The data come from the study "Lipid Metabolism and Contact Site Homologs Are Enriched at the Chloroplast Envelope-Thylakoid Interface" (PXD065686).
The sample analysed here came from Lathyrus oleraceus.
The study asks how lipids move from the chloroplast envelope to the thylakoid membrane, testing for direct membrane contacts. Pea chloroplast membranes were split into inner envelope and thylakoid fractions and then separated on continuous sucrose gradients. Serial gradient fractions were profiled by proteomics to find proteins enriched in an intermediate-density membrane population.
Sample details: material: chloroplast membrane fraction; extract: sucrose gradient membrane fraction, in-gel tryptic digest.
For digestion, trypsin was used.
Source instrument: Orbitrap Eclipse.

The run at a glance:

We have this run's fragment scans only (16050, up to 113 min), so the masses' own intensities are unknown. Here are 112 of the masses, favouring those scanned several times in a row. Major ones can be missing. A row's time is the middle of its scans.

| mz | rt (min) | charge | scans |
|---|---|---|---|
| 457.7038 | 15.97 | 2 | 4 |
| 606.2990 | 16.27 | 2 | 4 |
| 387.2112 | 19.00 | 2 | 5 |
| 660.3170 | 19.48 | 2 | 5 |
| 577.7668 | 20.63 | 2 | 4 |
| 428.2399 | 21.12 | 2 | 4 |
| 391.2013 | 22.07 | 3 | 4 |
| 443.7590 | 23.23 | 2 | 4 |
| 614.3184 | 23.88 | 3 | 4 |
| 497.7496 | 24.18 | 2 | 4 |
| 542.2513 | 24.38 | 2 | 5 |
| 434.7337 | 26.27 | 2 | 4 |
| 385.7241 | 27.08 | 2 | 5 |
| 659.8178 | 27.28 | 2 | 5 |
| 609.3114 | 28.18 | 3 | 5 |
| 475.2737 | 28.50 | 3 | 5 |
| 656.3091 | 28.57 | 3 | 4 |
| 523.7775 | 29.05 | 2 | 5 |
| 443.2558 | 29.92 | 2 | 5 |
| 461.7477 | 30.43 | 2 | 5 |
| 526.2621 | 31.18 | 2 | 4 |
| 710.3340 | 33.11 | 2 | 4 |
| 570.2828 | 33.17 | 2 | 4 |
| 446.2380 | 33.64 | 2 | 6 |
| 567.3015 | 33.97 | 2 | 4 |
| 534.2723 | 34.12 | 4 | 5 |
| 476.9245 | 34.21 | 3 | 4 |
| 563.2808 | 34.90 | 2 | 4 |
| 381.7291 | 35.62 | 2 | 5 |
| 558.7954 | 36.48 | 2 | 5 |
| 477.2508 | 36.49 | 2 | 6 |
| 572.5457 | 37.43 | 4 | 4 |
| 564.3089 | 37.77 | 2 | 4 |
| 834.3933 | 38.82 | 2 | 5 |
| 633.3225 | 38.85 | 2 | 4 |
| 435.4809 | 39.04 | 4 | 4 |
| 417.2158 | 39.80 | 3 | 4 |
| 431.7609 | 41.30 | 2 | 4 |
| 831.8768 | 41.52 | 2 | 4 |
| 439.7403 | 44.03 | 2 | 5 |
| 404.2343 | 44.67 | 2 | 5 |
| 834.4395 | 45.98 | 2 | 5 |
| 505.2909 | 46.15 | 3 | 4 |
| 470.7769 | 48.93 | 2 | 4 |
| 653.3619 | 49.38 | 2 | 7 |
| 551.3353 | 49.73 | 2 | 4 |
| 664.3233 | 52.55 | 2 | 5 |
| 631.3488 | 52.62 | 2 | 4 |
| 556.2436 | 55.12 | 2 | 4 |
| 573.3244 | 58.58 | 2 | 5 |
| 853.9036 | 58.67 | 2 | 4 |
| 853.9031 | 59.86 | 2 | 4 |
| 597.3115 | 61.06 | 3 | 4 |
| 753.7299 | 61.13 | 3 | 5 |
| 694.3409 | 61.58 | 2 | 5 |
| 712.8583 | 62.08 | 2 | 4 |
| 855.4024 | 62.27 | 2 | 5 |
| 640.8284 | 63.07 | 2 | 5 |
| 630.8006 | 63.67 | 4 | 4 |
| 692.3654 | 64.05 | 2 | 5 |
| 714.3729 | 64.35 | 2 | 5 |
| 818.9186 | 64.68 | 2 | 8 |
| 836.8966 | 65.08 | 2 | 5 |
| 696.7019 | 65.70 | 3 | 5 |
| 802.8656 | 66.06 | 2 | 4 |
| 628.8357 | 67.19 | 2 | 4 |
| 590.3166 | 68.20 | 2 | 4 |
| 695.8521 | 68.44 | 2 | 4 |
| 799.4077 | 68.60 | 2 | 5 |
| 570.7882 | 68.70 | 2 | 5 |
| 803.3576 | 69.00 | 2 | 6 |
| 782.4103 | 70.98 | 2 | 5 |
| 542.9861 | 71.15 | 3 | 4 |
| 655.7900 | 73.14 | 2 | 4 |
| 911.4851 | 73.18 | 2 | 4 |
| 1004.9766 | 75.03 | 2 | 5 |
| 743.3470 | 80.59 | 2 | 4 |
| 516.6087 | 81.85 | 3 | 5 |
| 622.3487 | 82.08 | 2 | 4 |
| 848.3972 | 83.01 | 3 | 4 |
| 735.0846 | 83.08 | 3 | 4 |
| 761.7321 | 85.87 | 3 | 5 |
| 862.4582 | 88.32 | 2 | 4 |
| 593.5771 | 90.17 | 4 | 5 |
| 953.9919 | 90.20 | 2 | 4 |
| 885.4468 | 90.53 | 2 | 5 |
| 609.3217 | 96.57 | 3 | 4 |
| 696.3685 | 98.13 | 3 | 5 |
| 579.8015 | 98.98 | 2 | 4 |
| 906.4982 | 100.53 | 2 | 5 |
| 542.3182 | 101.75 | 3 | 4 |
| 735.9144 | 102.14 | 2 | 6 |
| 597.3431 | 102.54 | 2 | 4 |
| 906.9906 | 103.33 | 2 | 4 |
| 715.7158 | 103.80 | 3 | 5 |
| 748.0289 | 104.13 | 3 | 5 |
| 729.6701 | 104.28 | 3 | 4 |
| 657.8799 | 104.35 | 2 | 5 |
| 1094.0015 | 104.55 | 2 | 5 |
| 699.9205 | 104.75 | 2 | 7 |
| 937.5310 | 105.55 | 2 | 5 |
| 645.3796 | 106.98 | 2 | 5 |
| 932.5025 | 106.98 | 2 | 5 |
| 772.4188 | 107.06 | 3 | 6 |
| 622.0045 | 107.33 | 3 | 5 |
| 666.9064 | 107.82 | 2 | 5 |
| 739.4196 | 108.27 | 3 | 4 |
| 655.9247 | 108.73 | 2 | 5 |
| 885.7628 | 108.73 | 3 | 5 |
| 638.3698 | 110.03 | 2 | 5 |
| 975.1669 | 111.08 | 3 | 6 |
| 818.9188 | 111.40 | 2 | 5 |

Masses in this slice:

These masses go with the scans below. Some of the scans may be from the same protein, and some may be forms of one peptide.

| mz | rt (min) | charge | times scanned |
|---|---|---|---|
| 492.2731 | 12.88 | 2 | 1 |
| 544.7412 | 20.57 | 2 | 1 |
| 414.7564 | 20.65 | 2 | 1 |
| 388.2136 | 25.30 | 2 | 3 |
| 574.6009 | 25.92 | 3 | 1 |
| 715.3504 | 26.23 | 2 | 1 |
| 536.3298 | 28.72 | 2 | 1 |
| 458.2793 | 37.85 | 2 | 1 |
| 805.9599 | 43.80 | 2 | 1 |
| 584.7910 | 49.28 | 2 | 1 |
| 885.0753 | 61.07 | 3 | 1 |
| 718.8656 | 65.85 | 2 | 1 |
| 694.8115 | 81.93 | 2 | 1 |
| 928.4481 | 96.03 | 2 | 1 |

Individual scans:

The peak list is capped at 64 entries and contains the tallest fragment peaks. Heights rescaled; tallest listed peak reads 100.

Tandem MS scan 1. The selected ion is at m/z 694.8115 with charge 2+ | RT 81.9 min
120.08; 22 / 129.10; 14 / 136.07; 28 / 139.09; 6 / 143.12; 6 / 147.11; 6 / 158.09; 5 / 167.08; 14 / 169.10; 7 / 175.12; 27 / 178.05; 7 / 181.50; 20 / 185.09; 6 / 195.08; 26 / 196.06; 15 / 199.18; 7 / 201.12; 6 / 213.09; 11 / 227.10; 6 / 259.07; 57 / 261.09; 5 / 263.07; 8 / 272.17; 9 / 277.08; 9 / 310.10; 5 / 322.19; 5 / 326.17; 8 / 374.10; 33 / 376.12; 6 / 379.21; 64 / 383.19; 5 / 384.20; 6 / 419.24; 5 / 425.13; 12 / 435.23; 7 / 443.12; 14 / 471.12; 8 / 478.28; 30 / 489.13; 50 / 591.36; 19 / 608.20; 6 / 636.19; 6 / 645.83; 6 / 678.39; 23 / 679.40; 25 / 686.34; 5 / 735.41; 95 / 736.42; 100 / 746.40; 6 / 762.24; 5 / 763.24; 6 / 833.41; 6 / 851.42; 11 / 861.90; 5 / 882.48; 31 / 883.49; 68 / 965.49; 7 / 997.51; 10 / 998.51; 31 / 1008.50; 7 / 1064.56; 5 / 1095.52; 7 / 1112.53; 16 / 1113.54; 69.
Labelled peaks: 175.12: y1 +R; 322.19: y2 +F; 379.21: y3 +G; 478.28: y4 +V; 591.36: y5 +L; 678.39: y6 +S; 735.41: y7 +G; 882.48: y8 +F; 997.51: y9 +D; 1112.53: y10 +D; 277.08: b2 +EM[+15.9949]; 158.09: y1-NH3; 1095.52: y10-NH3; 213.09: b2-CH4SO; 259.07: b2-H2O; 374.10: b3-H2O; 489.13: b4-H2O; 636.19: b5-H2O; 201.12: SL internal; 263.07: M[+15.9949]D internal; 120.08: F immonium
Putative peptide: EM[+15.9949]DDFGSLVGFR (prob. 99%)

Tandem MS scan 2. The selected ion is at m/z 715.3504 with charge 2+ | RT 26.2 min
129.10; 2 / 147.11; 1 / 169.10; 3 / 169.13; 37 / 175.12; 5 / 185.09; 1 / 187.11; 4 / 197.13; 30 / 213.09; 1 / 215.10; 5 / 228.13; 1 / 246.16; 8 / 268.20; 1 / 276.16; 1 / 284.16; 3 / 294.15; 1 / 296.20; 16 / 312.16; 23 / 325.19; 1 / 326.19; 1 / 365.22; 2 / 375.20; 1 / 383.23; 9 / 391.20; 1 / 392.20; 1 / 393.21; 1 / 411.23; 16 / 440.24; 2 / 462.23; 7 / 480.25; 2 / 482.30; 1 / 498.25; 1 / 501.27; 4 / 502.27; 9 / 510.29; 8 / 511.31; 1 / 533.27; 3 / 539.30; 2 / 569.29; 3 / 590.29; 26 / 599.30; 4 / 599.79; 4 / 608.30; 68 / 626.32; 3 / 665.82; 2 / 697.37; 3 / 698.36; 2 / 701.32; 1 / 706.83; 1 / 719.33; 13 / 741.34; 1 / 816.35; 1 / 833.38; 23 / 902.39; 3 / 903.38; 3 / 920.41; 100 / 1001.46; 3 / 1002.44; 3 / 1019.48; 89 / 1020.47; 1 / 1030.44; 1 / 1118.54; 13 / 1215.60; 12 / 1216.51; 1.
Labelled peaks: 175.12: y1 +R; 246.16: y2 +A; 375.20: y3 +E; 462.23: y4 +S; 533.27: y5 +A; 590.29: y6 +G; 719.33: y7 +E; 833.38: y8 +N; 920.41: y9 +S; 1019.48: y10 +V; 1118.54: y11 +V; 1215.60: y12 +P; 608.30: y12++; 665.82: y13++ +D; 215.10: b2 +VD; 312.16: b3 +P; 411.23: b4 +V; 510.29: b5 +V; 701.32: y7-H2O; 816.35: y8-NH3; 902.39: y9-H2O; 903.38: y9-NH3; 1001.46: y10-H2O; 1002.44: y10-NH3; 599.30: y12-H2O++; 599.79: y12-NH3++; 294.15: b3-H2O; 393.21: b4-H2O; 187.11: a2; 284.16: a3; 383.23: a4; 482.30: a5; 706.83: parent-NH3++; 169.13: PV-CO internal; 185.09: DP-CO internal; 197.13: PV internal; 213.09: DP internal; 296.20: PVV internal
Putative peptide: VDPVVSNEGASEAR (prob. 99%)

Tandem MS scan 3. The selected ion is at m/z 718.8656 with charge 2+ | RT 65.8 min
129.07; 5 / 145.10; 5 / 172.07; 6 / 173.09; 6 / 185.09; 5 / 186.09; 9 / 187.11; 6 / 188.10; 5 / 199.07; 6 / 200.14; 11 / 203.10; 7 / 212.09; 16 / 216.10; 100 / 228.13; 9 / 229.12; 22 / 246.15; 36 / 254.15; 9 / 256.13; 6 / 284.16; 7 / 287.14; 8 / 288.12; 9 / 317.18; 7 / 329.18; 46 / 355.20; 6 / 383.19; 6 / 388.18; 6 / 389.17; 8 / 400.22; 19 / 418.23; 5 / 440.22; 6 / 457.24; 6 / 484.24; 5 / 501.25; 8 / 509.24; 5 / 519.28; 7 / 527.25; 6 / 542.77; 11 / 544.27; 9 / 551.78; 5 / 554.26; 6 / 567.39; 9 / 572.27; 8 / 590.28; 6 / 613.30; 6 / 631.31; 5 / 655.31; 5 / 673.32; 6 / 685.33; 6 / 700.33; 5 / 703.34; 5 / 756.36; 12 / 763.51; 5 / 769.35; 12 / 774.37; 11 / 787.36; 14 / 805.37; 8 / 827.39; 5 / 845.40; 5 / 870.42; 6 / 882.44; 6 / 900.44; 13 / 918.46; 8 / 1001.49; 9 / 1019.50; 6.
Labelled peaks: 246.15: y2 +NL; 317.18: y3 +A; 418.23: y4 +T; 519.28: y5 +T; 216.10: b2 +TN; 329.18: b3 +I; 400.22: b4 +A; 457.24: b5 +G; 544.27: b6 +S; 631.31: b7 +S; 805.37: b9 +SS; 918.46: b10 +I; 1019.50: b11 +T; 228.13: y2-H2O; 229.12: y2-NH3; 199.07: b2-NH3; 383.19: b4-NH3; 440.22: b5-NH3; 527.25: b6-NH3; 613.30: b7-H2O; 700.33: b8-H2O; 787.36: b9-H2O; 900.44: b10-H2O; 1001.49: b11-H2O; 188.10: a2; 129.07: AG internal; 145.10: TA-CO internal; 173.09: TA internal; 185.09: TT-H2O internal; 186.09: AN internal; 203.10: TT internal; 287.14: TAN internal; 388.18: TTAN internal
Putative peptide: TNIAGSSSSITTANL (prob. 99%)

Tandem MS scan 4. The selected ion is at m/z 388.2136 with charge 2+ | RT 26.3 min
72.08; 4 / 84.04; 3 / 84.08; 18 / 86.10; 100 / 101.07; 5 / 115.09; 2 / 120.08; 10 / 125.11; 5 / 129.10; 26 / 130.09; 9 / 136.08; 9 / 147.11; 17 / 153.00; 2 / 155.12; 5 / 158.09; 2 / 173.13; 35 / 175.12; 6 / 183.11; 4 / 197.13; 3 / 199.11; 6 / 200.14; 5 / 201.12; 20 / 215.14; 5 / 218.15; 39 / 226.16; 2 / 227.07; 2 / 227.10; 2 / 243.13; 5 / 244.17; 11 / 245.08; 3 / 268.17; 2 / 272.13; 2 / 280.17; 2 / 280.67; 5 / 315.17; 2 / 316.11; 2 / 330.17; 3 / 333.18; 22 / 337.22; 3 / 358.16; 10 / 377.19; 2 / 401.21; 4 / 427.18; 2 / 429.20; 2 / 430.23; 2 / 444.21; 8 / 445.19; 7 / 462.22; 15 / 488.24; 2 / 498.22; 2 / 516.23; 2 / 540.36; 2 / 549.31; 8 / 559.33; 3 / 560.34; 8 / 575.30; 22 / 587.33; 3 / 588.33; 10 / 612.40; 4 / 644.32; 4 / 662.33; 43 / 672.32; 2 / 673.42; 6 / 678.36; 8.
Labelled peaks: 147.11: y1 +K; 218.15: y2 +A; 333.18: y3 +D; 462.22: y4 +E; 575.30: y5 +L; 662.33: y6 +S; 201.12: b2 +LS; 129.10: y1-H2O; 130.09: y1-NH3; 200.14: y2-H2O; 315.17: y3-H2O; 444.21: y4-H2O; 445.19: y4-NH3; 644.32: y6-H2O; 183.11: b2-H2O; 173.13: a2; 215.14: LE-CO internal; 227.07: ED-H2O internal; 243.13: LE internal; 245.08: ED internal; 316.11: EDA internal; 330.17: SLE internal; 358.16: LED internal; 429.20: LEDA internal; 84.04: E-H2O immonium; 84.08: K-NH3 immonium; 86.10: L/I immonium
Putative peptide: LSLEDAK (prob. 90%)

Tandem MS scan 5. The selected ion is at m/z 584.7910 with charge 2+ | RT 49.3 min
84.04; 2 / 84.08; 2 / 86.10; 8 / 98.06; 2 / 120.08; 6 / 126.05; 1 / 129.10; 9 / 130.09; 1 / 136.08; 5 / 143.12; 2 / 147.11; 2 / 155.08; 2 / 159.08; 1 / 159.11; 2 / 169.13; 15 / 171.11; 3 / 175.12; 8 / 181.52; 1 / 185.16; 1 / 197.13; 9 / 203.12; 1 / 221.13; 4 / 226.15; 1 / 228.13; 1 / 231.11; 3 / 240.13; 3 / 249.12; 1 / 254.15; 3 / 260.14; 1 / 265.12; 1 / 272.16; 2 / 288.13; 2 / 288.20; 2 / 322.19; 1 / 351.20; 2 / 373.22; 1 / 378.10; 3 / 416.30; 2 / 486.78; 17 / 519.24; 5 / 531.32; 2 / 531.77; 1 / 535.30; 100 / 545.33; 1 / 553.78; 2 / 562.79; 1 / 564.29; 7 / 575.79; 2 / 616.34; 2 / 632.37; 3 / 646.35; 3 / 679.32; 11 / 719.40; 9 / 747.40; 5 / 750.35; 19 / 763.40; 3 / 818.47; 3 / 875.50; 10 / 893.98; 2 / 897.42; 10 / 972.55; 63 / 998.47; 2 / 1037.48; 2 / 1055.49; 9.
Labelled peaks: 175.12: y1 +R; 322.19: y2 +F; 564.29: y4 +NQ; 679.32: y5 +D; 750.35: y6 +A; 897.42: y7 +F; 998.47: y8 +T; 1055.49: y9 +G; 171.11: b2 +IG; 272.16: b3 +T; 1037.48: y9-H2O; 519.24: y9-H2O++; 254.15: b3-H2O; 143.12: a2; 575.79: parent-H2O++; 84.04: Q-NH3 immonium; 86.10: L/I immonium; 120.08: F immonium
Putative peptide: IGTFADNQFR (prob. 99%)
Likely also present: VPPGVSSGSILR, 2+, precursor 584.84. Ions: 197.13: b2; 288.20: y2; 351.20: b4; 632.37: y6; 719.40: y7; 818.47: y8; 875.50: y9; 972.55: y10

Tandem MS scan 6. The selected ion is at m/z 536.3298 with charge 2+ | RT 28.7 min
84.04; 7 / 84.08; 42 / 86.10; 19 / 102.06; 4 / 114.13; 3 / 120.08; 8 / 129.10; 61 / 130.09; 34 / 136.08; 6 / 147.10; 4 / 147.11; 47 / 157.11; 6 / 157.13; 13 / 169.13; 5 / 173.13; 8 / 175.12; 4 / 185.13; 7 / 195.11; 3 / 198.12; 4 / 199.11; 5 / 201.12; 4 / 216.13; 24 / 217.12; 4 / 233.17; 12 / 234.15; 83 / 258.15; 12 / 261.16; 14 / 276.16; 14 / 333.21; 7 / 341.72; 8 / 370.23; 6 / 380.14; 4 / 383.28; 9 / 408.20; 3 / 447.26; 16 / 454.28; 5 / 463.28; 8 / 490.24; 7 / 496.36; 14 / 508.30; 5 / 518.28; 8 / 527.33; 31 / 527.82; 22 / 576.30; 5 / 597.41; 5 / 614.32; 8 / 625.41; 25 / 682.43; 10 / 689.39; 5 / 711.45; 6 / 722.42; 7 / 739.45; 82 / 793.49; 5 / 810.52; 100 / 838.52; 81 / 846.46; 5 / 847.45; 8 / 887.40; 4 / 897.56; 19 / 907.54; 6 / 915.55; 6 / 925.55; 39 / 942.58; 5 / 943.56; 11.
Labelled peaks: 147.11: y1 +K; 234.15: y2 +S; 333.21: y3 +V; 447.26: y5 +GG; 576.30: y6 +E; 689.39: y7 +L; 915.55: y9 +LI; 383.28: b3 +RLI; 496.36: b4 +L; 625.41: b5 +E; 682.43: b6 +G; 341.72: b6++; 739.45: b7 +G; 370.23: b7++; 838.52: b8 +V; 925.55: b9 +S; 463.28: b9++; 129.10: y1-H2O; 130.09: y1-NH3; 216.13: y2-H2O; 217.12: y2-NH3; 722.42: b7-NH3; 907.54: b9-H2O; 454.28: b9-H2O++; 597.41: a5; 711.45: a7; 810.52: a8; 897.56: a9; 527.33: parent-H2O++; 527.82: parent-NH3++; 84.04: E-H2O immonium; 84.08: K-NH3 immonium; 86.10: L/I immonium; 102.06: E immonium
Putative peptide: RLILEGGVSK (prob. 99%)

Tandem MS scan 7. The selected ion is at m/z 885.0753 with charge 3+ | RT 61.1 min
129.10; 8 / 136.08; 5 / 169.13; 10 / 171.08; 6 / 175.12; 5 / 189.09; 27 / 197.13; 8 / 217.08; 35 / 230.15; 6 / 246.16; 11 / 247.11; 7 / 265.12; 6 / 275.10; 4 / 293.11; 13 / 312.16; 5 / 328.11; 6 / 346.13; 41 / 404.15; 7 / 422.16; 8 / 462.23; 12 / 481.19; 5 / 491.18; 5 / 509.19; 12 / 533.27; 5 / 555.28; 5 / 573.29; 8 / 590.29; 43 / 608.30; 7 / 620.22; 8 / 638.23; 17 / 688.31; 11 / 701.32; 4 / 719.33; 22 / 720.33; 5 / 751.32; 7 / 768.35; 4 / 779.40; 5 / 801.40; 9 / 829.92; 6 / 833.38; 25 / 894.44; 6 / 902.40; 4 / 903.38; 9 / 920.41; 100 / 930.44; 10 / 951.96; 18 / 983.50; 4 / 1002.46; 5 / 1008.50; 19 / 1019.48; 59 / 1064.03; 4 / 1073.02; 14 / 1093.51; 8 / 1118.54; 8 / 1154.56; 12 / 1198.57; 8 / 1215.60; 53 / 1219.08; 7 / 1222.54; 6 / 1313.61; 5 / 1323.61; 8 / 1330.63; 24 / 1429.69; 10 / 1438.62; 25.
Against scan 2, this peptide measures about 1223.52 Da heavier. Recurring here: scan 2's y6, y7, y8, y9, y10, y11, y12 and y12++. Shifted by that mass: that scan's b2 to 1438.62 (b12 here).
Labelled peaks: 175.12: y1 +R; 246.16: y2 +A; 462.23: y4 +SE; 533.27: y5 +A; 590.29: y6 +G; 719.33: y7 +E; 833.38: y8 +N; 920.41: y9 +S; 1019.48: y10 +V; 1118.54: y11 +V; 1215.60: y12 +P; 608.30: y12++; 1330.63: y13 +D; 1429.69: y14 +V; 779.40: y15++ +K; 829.92: y16++ +T; 894.44: y17++ +E; 951.96: y18++ +D; 1008.50: y19++ +I; 1073.02: y20++ +E; 1154.56: y21++ +Y; 1219.08: y22++ +E; 217.08: b2 +SE; 346.13: b3 +E; 509.19: b4 +Y; 638.23: b5 +E; 751.32: b6 +I; 1323.61: b11; 1438.62: b12 +D; 768.35: b13++ +P; 701.32: y7-H2O; 902.40: y9-H2O; 903.38: y9-NH3; 1198.57: y12-NH3; 1313.61: y13-NH3; 1064.03: y20-H2O++; 328.11: b3-H2O; 491.18: b4-H2O; 620.22: b5-H2O; 189.09: a2; 481.19: a4; 169.13: PV-CO internal; 197.13: PV internal; 230.15: TK internal; 265.12: EY-CO internal; 275.10: EY-H2O internal; 293.11: EY internal; 312.16: VDP internal; 404.15: EEY-H2O internal; 422.16: EEY internal; 136.08: Y immonium
Putative peptide: SEEYEIDETKVDPVVSNEGASEAR (prob. 99%)

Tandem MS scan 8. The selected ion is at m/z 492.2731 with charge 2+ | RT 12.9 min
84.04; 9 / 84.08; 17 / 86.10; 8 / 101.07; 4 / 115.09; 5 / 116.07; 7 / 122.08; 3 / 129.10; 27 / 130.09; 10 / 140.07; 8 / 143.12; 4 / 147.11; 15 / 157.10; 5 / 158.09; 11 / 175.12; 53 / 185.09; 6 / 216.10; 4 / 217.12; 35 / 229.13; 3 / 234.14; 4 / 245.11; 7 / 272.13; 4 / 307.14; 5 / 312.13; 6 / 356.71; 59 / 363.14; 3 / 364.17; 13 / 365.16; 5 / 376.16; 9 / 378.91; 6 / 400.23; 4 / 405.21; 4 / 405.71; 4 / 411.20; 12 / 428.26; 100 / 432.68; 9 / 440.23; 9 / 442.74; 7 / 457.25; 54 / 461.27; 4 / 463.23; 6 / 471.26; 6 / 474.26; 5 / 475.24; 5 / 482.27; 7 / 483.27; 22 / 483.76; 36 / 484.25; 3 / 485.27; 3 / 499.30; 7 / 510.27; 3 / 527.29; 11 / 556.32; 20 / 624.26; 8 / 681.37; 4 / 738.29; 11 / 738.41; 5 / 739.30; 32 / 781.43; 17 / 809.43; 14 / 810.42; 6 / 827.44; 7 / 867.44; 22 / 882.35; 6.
Labelled peaks: 175.12: y1 +R; 457.25: y5; 229.13: y5++; 556.32: y6 +V; 356.71: y7++ +R; 827.44: y8 +D; 442.74: y9++ +G; 157.10: b2 +VG; 272.13: b3 +D; 527.29: b5 +RV; 681.37: b7 +PG; 809.43: b9 +GA; 405.21: b9++; 158.09: y1-NH3; 440.23: y5-NH3; 810.42: y8-NH3; 405.71: y8-NH3++; 867.44: y9-NH3; 411.20: b4-NH3; 510.27: b5-NH3; 129.10: a2; 499.30: a5; 781.43: a9; 483.27: parent-H2O++; 483.76: parent-NH3++
Putative peptide: VGDRVPGGAR (prob. 99%)

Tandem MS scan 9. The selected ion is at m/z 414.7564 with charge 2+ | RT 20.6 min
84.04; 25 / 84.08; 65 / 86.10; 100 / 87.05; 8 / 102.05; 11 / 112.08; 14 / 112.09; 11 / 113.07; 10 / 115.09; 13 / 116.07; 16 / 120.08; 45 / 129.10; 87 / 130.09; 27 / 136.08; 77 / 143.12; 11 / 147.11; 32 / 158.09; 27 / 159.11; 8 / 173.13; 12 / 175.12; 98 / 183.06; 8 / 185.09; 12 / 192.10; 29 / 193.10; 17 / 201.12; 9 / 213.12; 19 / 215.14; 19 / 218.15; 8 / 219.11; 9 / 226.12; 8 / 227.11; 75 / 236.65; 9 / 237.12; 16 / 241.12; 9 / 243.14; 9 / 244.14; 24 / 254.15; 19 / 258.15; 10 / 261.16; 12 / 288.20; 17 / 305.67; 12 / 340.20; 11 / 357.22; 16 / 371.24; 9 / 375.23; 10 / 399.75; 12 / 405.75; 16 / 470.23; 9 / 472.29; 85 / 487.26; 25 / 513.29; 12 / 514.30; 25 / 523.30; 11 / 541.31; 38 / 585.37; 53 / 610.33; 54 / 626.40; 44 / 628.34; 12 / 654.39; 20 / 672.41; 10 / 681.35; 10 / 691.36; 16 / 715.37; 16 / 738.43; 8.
Labelled peaks: 175.12: y1 +R; 288.20: y2 +L; 375.23: y3 +S; 472.29: y4 +P; 236.65: y4++; 585.37: y5 +L; 371.24: y6++ +R; 244.14: b2 +SR; 357.22: b3 +L; 541.31: b5 +PS; 654.39: b6 +L; 158.09: y1-NH3; 227.11: b2-NH3; 340.20: b3-NH3; 523.30: b5-H2O; 626.40: a6; 405.75: parent-H2O++; 86.10: L/I immonium; 112.09: R-NH3 immonium
Putative peptide: SRLPSLR (prob. 99%)

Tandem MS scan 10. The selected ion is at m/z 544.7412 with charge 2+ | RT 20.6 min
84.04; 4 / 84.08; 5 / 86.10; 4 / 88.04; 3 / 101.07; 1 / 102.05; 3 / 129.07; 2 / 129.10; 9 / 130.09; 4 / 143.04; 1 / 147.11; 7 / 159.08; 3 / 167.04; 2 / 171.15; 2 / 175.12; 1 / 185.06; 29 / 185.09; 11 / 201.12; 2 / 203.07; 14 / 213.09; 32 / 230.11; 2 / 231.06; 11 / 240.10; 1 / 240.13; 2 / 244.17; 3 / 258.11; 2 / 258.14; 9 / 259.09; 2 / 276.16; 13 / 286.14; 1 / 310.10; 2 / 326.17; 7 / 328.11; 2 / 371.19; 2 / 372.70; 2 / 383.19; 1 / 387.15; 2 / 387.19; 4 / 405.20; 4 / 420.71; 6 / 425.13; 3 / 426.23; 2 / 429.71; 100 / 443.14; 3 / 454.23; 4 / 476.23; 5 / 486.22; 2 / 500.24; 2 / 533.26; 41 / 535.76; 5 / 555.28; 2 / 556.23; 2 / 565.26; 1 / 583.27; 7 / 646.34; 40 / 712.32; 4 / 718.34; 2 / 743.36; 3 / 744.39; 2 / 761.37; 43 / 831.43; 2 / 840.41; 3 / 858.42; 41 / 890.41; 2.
Labelled peaks: 147.11: y1 +K; 276.16: y2 +E; 405.20: y3 +E; 476.23: y4 +A; 533.26: y5 +G; 646.34: y6 +L; 761.37: y7 +D; 858.42: y8 +P; 429.71: y8++; 231.06: b2 +DD; 328.11: b3 +P; 443.14: b4 +D; 556.23: b5 +L; 129.10: y1-H2O; 130.09: y1-NH3; 258.14: y2-H2O; 387.19: y3-H2O; 743.36: y7-H2O; 840.41: y8-H2O; 420.71: y8-H2O++; 310.10: b3-H2O; 425.13: b4-H2O; 88.04: a1; 203.07: a2; 101.07: GA-CO internal; 129.07: GA internal; 185.09: DP-CO internal; 213.09: DP internal; 240.10: GAE-H2O internal; 258.11: GAE internal; 259.09: EE internal; 286.14: DLG internal; 326.17: PDL internal; 371.19: LGAE internal; 383.19: PDLG internal; 454.23: PDLGA internal; 583.27: PDLGAE internal; 84.04: E-H2O immonium; 84.08: K-NH3 immonium; 86.10: L/I immonium; 102.05: E immonium
Putative peptide: DDPDLGAEEK (prob. 99%)

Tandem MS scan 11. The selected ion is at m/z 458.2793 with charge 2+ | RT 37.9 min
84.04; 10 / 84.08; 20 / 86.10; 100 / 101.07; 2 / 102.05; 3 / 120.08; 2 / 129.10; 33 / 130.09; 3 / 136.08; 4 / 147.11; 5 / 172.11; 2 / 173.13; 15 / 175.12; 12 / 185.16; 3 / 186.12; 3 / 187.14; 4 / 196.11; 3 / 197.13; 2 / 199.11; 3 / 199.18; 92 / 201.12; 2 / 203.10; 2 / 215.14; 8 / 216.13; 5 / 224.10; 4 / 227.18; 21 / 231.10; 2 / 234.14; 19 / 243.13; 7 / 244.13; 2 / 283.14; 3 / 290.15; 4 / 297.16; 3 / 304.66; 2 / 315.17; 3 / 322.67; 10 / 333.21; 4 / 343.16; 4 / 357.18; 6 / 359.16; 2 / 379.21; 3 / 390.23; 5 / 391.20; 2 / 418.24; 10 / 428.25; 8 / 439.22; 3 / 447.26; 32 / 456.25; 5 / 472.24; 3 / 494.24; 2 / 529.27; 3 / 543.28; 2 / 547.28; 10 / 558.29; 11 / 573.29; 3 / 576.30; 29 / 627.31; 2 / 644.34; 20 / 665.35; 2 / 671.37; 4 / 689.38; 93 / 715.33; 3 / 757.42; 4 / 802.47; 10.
Against scan 6, the neutral mass is about 156.10 Da lighter. Shared peaks include scan 6's y1, y2, y3, y5, y6 and y7. Shifted by that mass: scan 6's b3 to 227.18 (b2 here).
Labelled peaks: 147.11: y1 +K; 234.14: y2 +S; 333.21: y3 +V; 390.23: y4 +G; 447.26: y5 +G; 576.30: y6 +E; 689.38: y7 +L; 802.47: y8 +I; 227.18: b2 +LI; 129.10: y1-H2O; 130.09: y1-NH3; 216.13: y2-H2O; 558.29: y6-H2O; 671.37: y7-H2O; 199.18: a2; 215.14: LE-CO internal; 243.13: LE internal; 244.13: GVS internal; 343.16: EGGV internal; 357.18: LEGG internal; 84.04: E-H2O immonium; 84.08: K-NH3 immonium; 86.10: L/I immonium; 102.05: E immonium
Putative peptide: LILEGGVSK (prob. 99%)
Likely also present: M[+15.9949]GKPGQTEITLKDDLPEKDR, 5+, precursor 458.24. Ions: 175.12: y1; 290.15: y2; 418.24: y3; 547.28: y4; 644.34: y5; 757.42: y6

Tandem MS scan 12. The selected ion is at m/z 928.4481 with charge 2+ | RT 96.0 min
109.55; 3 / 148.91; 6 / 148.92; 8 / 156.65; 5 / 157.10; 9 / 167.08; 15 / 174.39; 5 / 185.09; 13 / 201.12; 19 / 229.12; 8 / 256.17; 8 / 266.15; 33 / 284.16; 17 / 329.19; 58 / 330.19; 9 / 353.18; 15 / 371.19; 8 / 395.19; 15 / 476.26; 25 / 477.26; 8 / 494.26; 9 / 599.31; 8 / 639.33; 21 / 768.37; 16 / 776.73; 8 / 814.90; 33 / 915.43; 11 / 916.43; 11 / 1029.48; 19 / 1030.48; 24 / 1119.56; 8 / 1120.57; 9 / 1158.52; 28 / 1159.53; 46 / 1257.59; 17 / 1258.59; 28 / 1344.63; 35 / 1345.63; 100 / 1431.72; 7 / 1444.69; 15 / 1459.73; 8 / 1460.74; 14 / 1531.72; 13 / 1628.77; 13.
Labelled peaks: 329.19: y3 +PGR; 476.26: y4 +F; 639.33: y5 +Y; 768.37: y6 +E; 915.43: y7 +F; 1029.48: y8 +N; 1158.52: y9 +E; 1257.59: y10 +V; 1344.63: y11 +S; 229.12: b2 +DL; 599.31: b6; 395.19: b4-H2O; 494.26: b5-H2O; 201.12: a2; 266.15: PSV-H2O internal; 284.16: PSV internal; 371.19: PSVS internal; 916.43: y7 13C; 1030.48: y8 13C
Putative peptide: DLPSVSVENFEYFPGR (prob. 99%)

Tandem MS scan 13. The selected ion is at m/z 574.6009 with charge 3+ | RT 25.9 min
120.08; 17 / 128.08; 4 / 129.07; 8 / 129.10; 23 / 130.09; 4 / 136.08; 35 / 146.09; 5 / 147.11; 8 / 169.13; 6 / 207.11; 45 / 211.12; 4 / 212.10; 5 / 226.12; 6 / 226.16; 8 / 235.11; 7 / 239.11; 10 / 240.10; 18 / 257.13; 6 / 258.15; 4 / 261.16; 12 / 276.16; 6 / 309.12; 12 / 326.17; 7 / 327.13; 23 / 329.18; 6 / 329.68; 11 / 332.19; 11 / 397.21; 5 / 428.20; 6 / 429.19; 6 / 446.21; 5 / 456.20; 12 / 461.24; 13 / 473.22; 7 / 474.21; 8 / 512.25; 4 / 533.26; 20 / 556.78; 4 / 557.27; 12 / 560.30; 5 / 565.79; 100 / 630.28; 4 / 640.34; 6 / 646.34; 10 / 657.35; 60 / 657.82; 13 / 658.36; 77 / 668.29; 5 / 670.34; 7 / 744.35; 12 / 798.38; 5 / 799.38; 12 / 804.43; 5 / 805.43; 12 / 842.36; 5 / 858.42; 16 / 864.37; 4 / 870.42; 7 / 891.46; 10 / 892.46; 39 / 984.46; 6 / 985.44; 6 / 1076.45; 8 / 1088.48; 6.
Relative to scan 10, the neutral mass is about 633.31 Da heavier. Recurring here: scan 10's y1, y2, y5, y6 and y8. Shifted by that mass: that scan's b2 to 864.37 (b8 here), b4 to 1076.45 (b10 here).
Labelled peaks: 147.11: y1 +K; 276.16: y2 +E; 533.26: y5 +GAE; 646.34: y6 +L; 858.42: y8 +PD; 1088.48: y10 +DD; 744.35: y14++; 235.11: b2 +AY; 864.37: b8; 1076.45: b10 +PD; 129.10: y1-H2O; 130.09: y1-NH3; 258.15: y2-H2O; 207.11: a2; 326.17: PDL internal; 668.29: PKDDPD internal; 136.08: Y immonium
Putative peptide: AYSSPKDDPDLGAEEK (prob. 90%)
Likely also present: QQSFPVEANK, 2+, precursor 574.29. Ions: 257.13: b2; 261.16: y2; 332.19: y3; 461.24: y4; 560.30: y5; 657.35: y6; 804.43: y7; 891.46: y8

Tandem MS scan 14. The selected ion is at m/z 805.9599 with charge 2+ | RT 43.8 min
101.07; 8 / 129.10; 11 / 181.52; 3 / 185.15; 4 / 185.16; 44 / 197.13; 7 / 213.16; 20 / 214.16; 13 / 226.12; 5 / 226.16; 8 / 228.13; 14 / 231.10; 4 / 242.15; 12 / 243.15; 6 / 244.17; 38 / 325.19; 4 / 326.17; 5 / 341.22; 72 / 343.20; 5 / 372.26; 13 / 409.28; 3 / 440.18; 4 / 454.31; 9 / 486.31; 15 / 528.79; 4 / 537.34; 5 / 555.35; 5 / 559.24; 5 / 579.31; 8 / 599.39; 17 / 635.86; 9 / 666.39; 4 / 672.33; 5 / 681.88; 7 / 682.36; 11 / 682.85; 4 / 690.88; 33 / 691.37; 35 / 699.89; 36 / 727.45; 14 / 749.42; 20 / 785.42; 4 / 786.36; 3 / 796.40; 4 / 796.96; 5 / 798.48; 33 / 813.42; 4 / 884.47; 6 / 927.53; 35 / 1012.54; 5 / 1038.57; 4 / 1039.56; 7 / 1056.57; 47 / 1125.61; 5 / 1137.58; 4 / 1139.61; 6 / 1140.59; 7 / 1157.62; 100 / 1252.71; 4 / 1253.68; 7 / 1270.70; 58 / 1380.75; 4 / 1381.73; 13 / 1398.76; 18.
Labelled peaks: 244.17: y2 +PK; 372.26: y3 +K; 486.31: y4 +N; 599.39: y5 +L; 727.45: y6 +Q; 798.48: y7 +A; 927.53: y8 +E; 1056.57: y9 +E; 528.79: y9++; 1157.62: y10 +T; 579.31: y10++; 1270.70: y11 +L; 635.86: y11++; 1398.76: y12 +Q; 699.89: y12++; 749.42: y13++ +V; 213.16: b2 +IV; 341.22: b3 +Q; 454.31: b4 +L; 555.35: b5 +T; 884.47: b8 +EEA; 1012.54: b9 +Q; 1125.61: b10 +L; 129.10: y1-H2O; 226.16: y2-H2O; 1038.57: y9-H2O; 1039.56: y9-NH3; 1139.61: y10-H2O; 1140.59: y10-NH3; 1252.71: y11-H2O; 1253.68: y11-NH3; 1380.75: y12-H2O; 1381.73: y12-NH3; 690.88: y12-H2O++; 691.37: y12-NH3++; 537.34: b5-H2O; 185.16: a2; 796.96: parent-H2O++; 214.16: QL-CO internal; 228.13: VQ internal; 231.10: TE internal; 242.15: QL internal; 243.15: NK internal; 325.19: QLT-H2O internal; 343.20: QLT internal; 101.07: Q immonium
Putative peptide: IVQLTEEAQLNKPK (prob. 99%)

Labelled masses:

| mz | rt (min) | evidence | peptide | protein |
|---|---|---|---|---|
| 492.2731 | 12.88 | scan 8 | VGDRVPGGAR | Cadmium/zinc-transporting ATPase hma1 (A0A9D4XBI5) |
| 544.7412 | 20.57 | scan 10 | DDPDLGAEEK | Ascorbate transporter (A0A9D4XX09) |
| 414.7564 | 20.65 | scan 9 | SRLPSLR | Cadmium/zinc-transporting ATPase hma1 (A0A9D4XBI5) |
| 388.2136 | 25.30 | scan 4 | LSLEDAK | - |
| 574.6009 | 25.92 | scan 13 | AYSSPKDDPDLGAEEK | Ascorbate transporter (A0A9D4XX09) |
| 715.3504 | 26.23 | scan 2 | VDPVVSNEGASEAR | Ascorbate transporter (A0A9D4XX09) |
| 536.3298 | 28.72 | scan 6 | RLILEGGVSK | Ascorbate transporter (A0A9D4XX09) |
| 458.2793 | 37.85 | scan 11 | LILEGGVSK | Ascorbate transporter (A0A9D4XX09) |
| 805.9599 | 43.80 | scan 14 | IVQLTEEAQLNKPK | Cadmium/zinc-transporting ATPase hma1 (A0A9D4XBI5) |
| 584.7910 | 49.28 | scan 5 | IGTFADNQFR | starch synthase (A0A9D4WNH1) |
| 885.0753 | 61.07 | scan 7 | SEEYEIDETKVDPVVSNEGASEAR | Ascorbate transporter (A0A9D4XX09) |
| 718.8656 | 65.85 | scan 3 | TNIAGSSSSITTANL | Cadmium/zinc-transporting ATPase hma1 (A0A9D4XBI5) |
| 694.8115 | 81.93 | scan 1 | EM[+15.9949]DDFGSLVGFR | starch synthase (A0A9D4WNH1) |
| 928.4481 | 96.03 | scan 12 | DLPSVSVENFEYFPGR | Cadmium/zinc-transporting ATPase hma1 (A0A9D4XBI5) |

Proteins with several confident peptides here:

- Scans 1 and 5: 2 peptides of starch synthase (KIW84_052370, A0A9D4WNH1). These scans cover residues 131-142 and 288-297 of its 697 residues.
- Scans 2, 6, 7, 10, 11 and 13: 6 peptides of Ascorbate transporter (KIW84_033599, A0A9D4XX09). These scans cover residues 98-121 and 319-344 of its 557 residues.
- Scans 3, 8, 9, 12 and 14: 5 peptides of Cadmium/zinc-transporting ATPase hma1 (KIW84_042571, A0A9D4XBI5). These scans cover residues 311-320, 342-355, 523-538 and 806-827 of its 827 residues.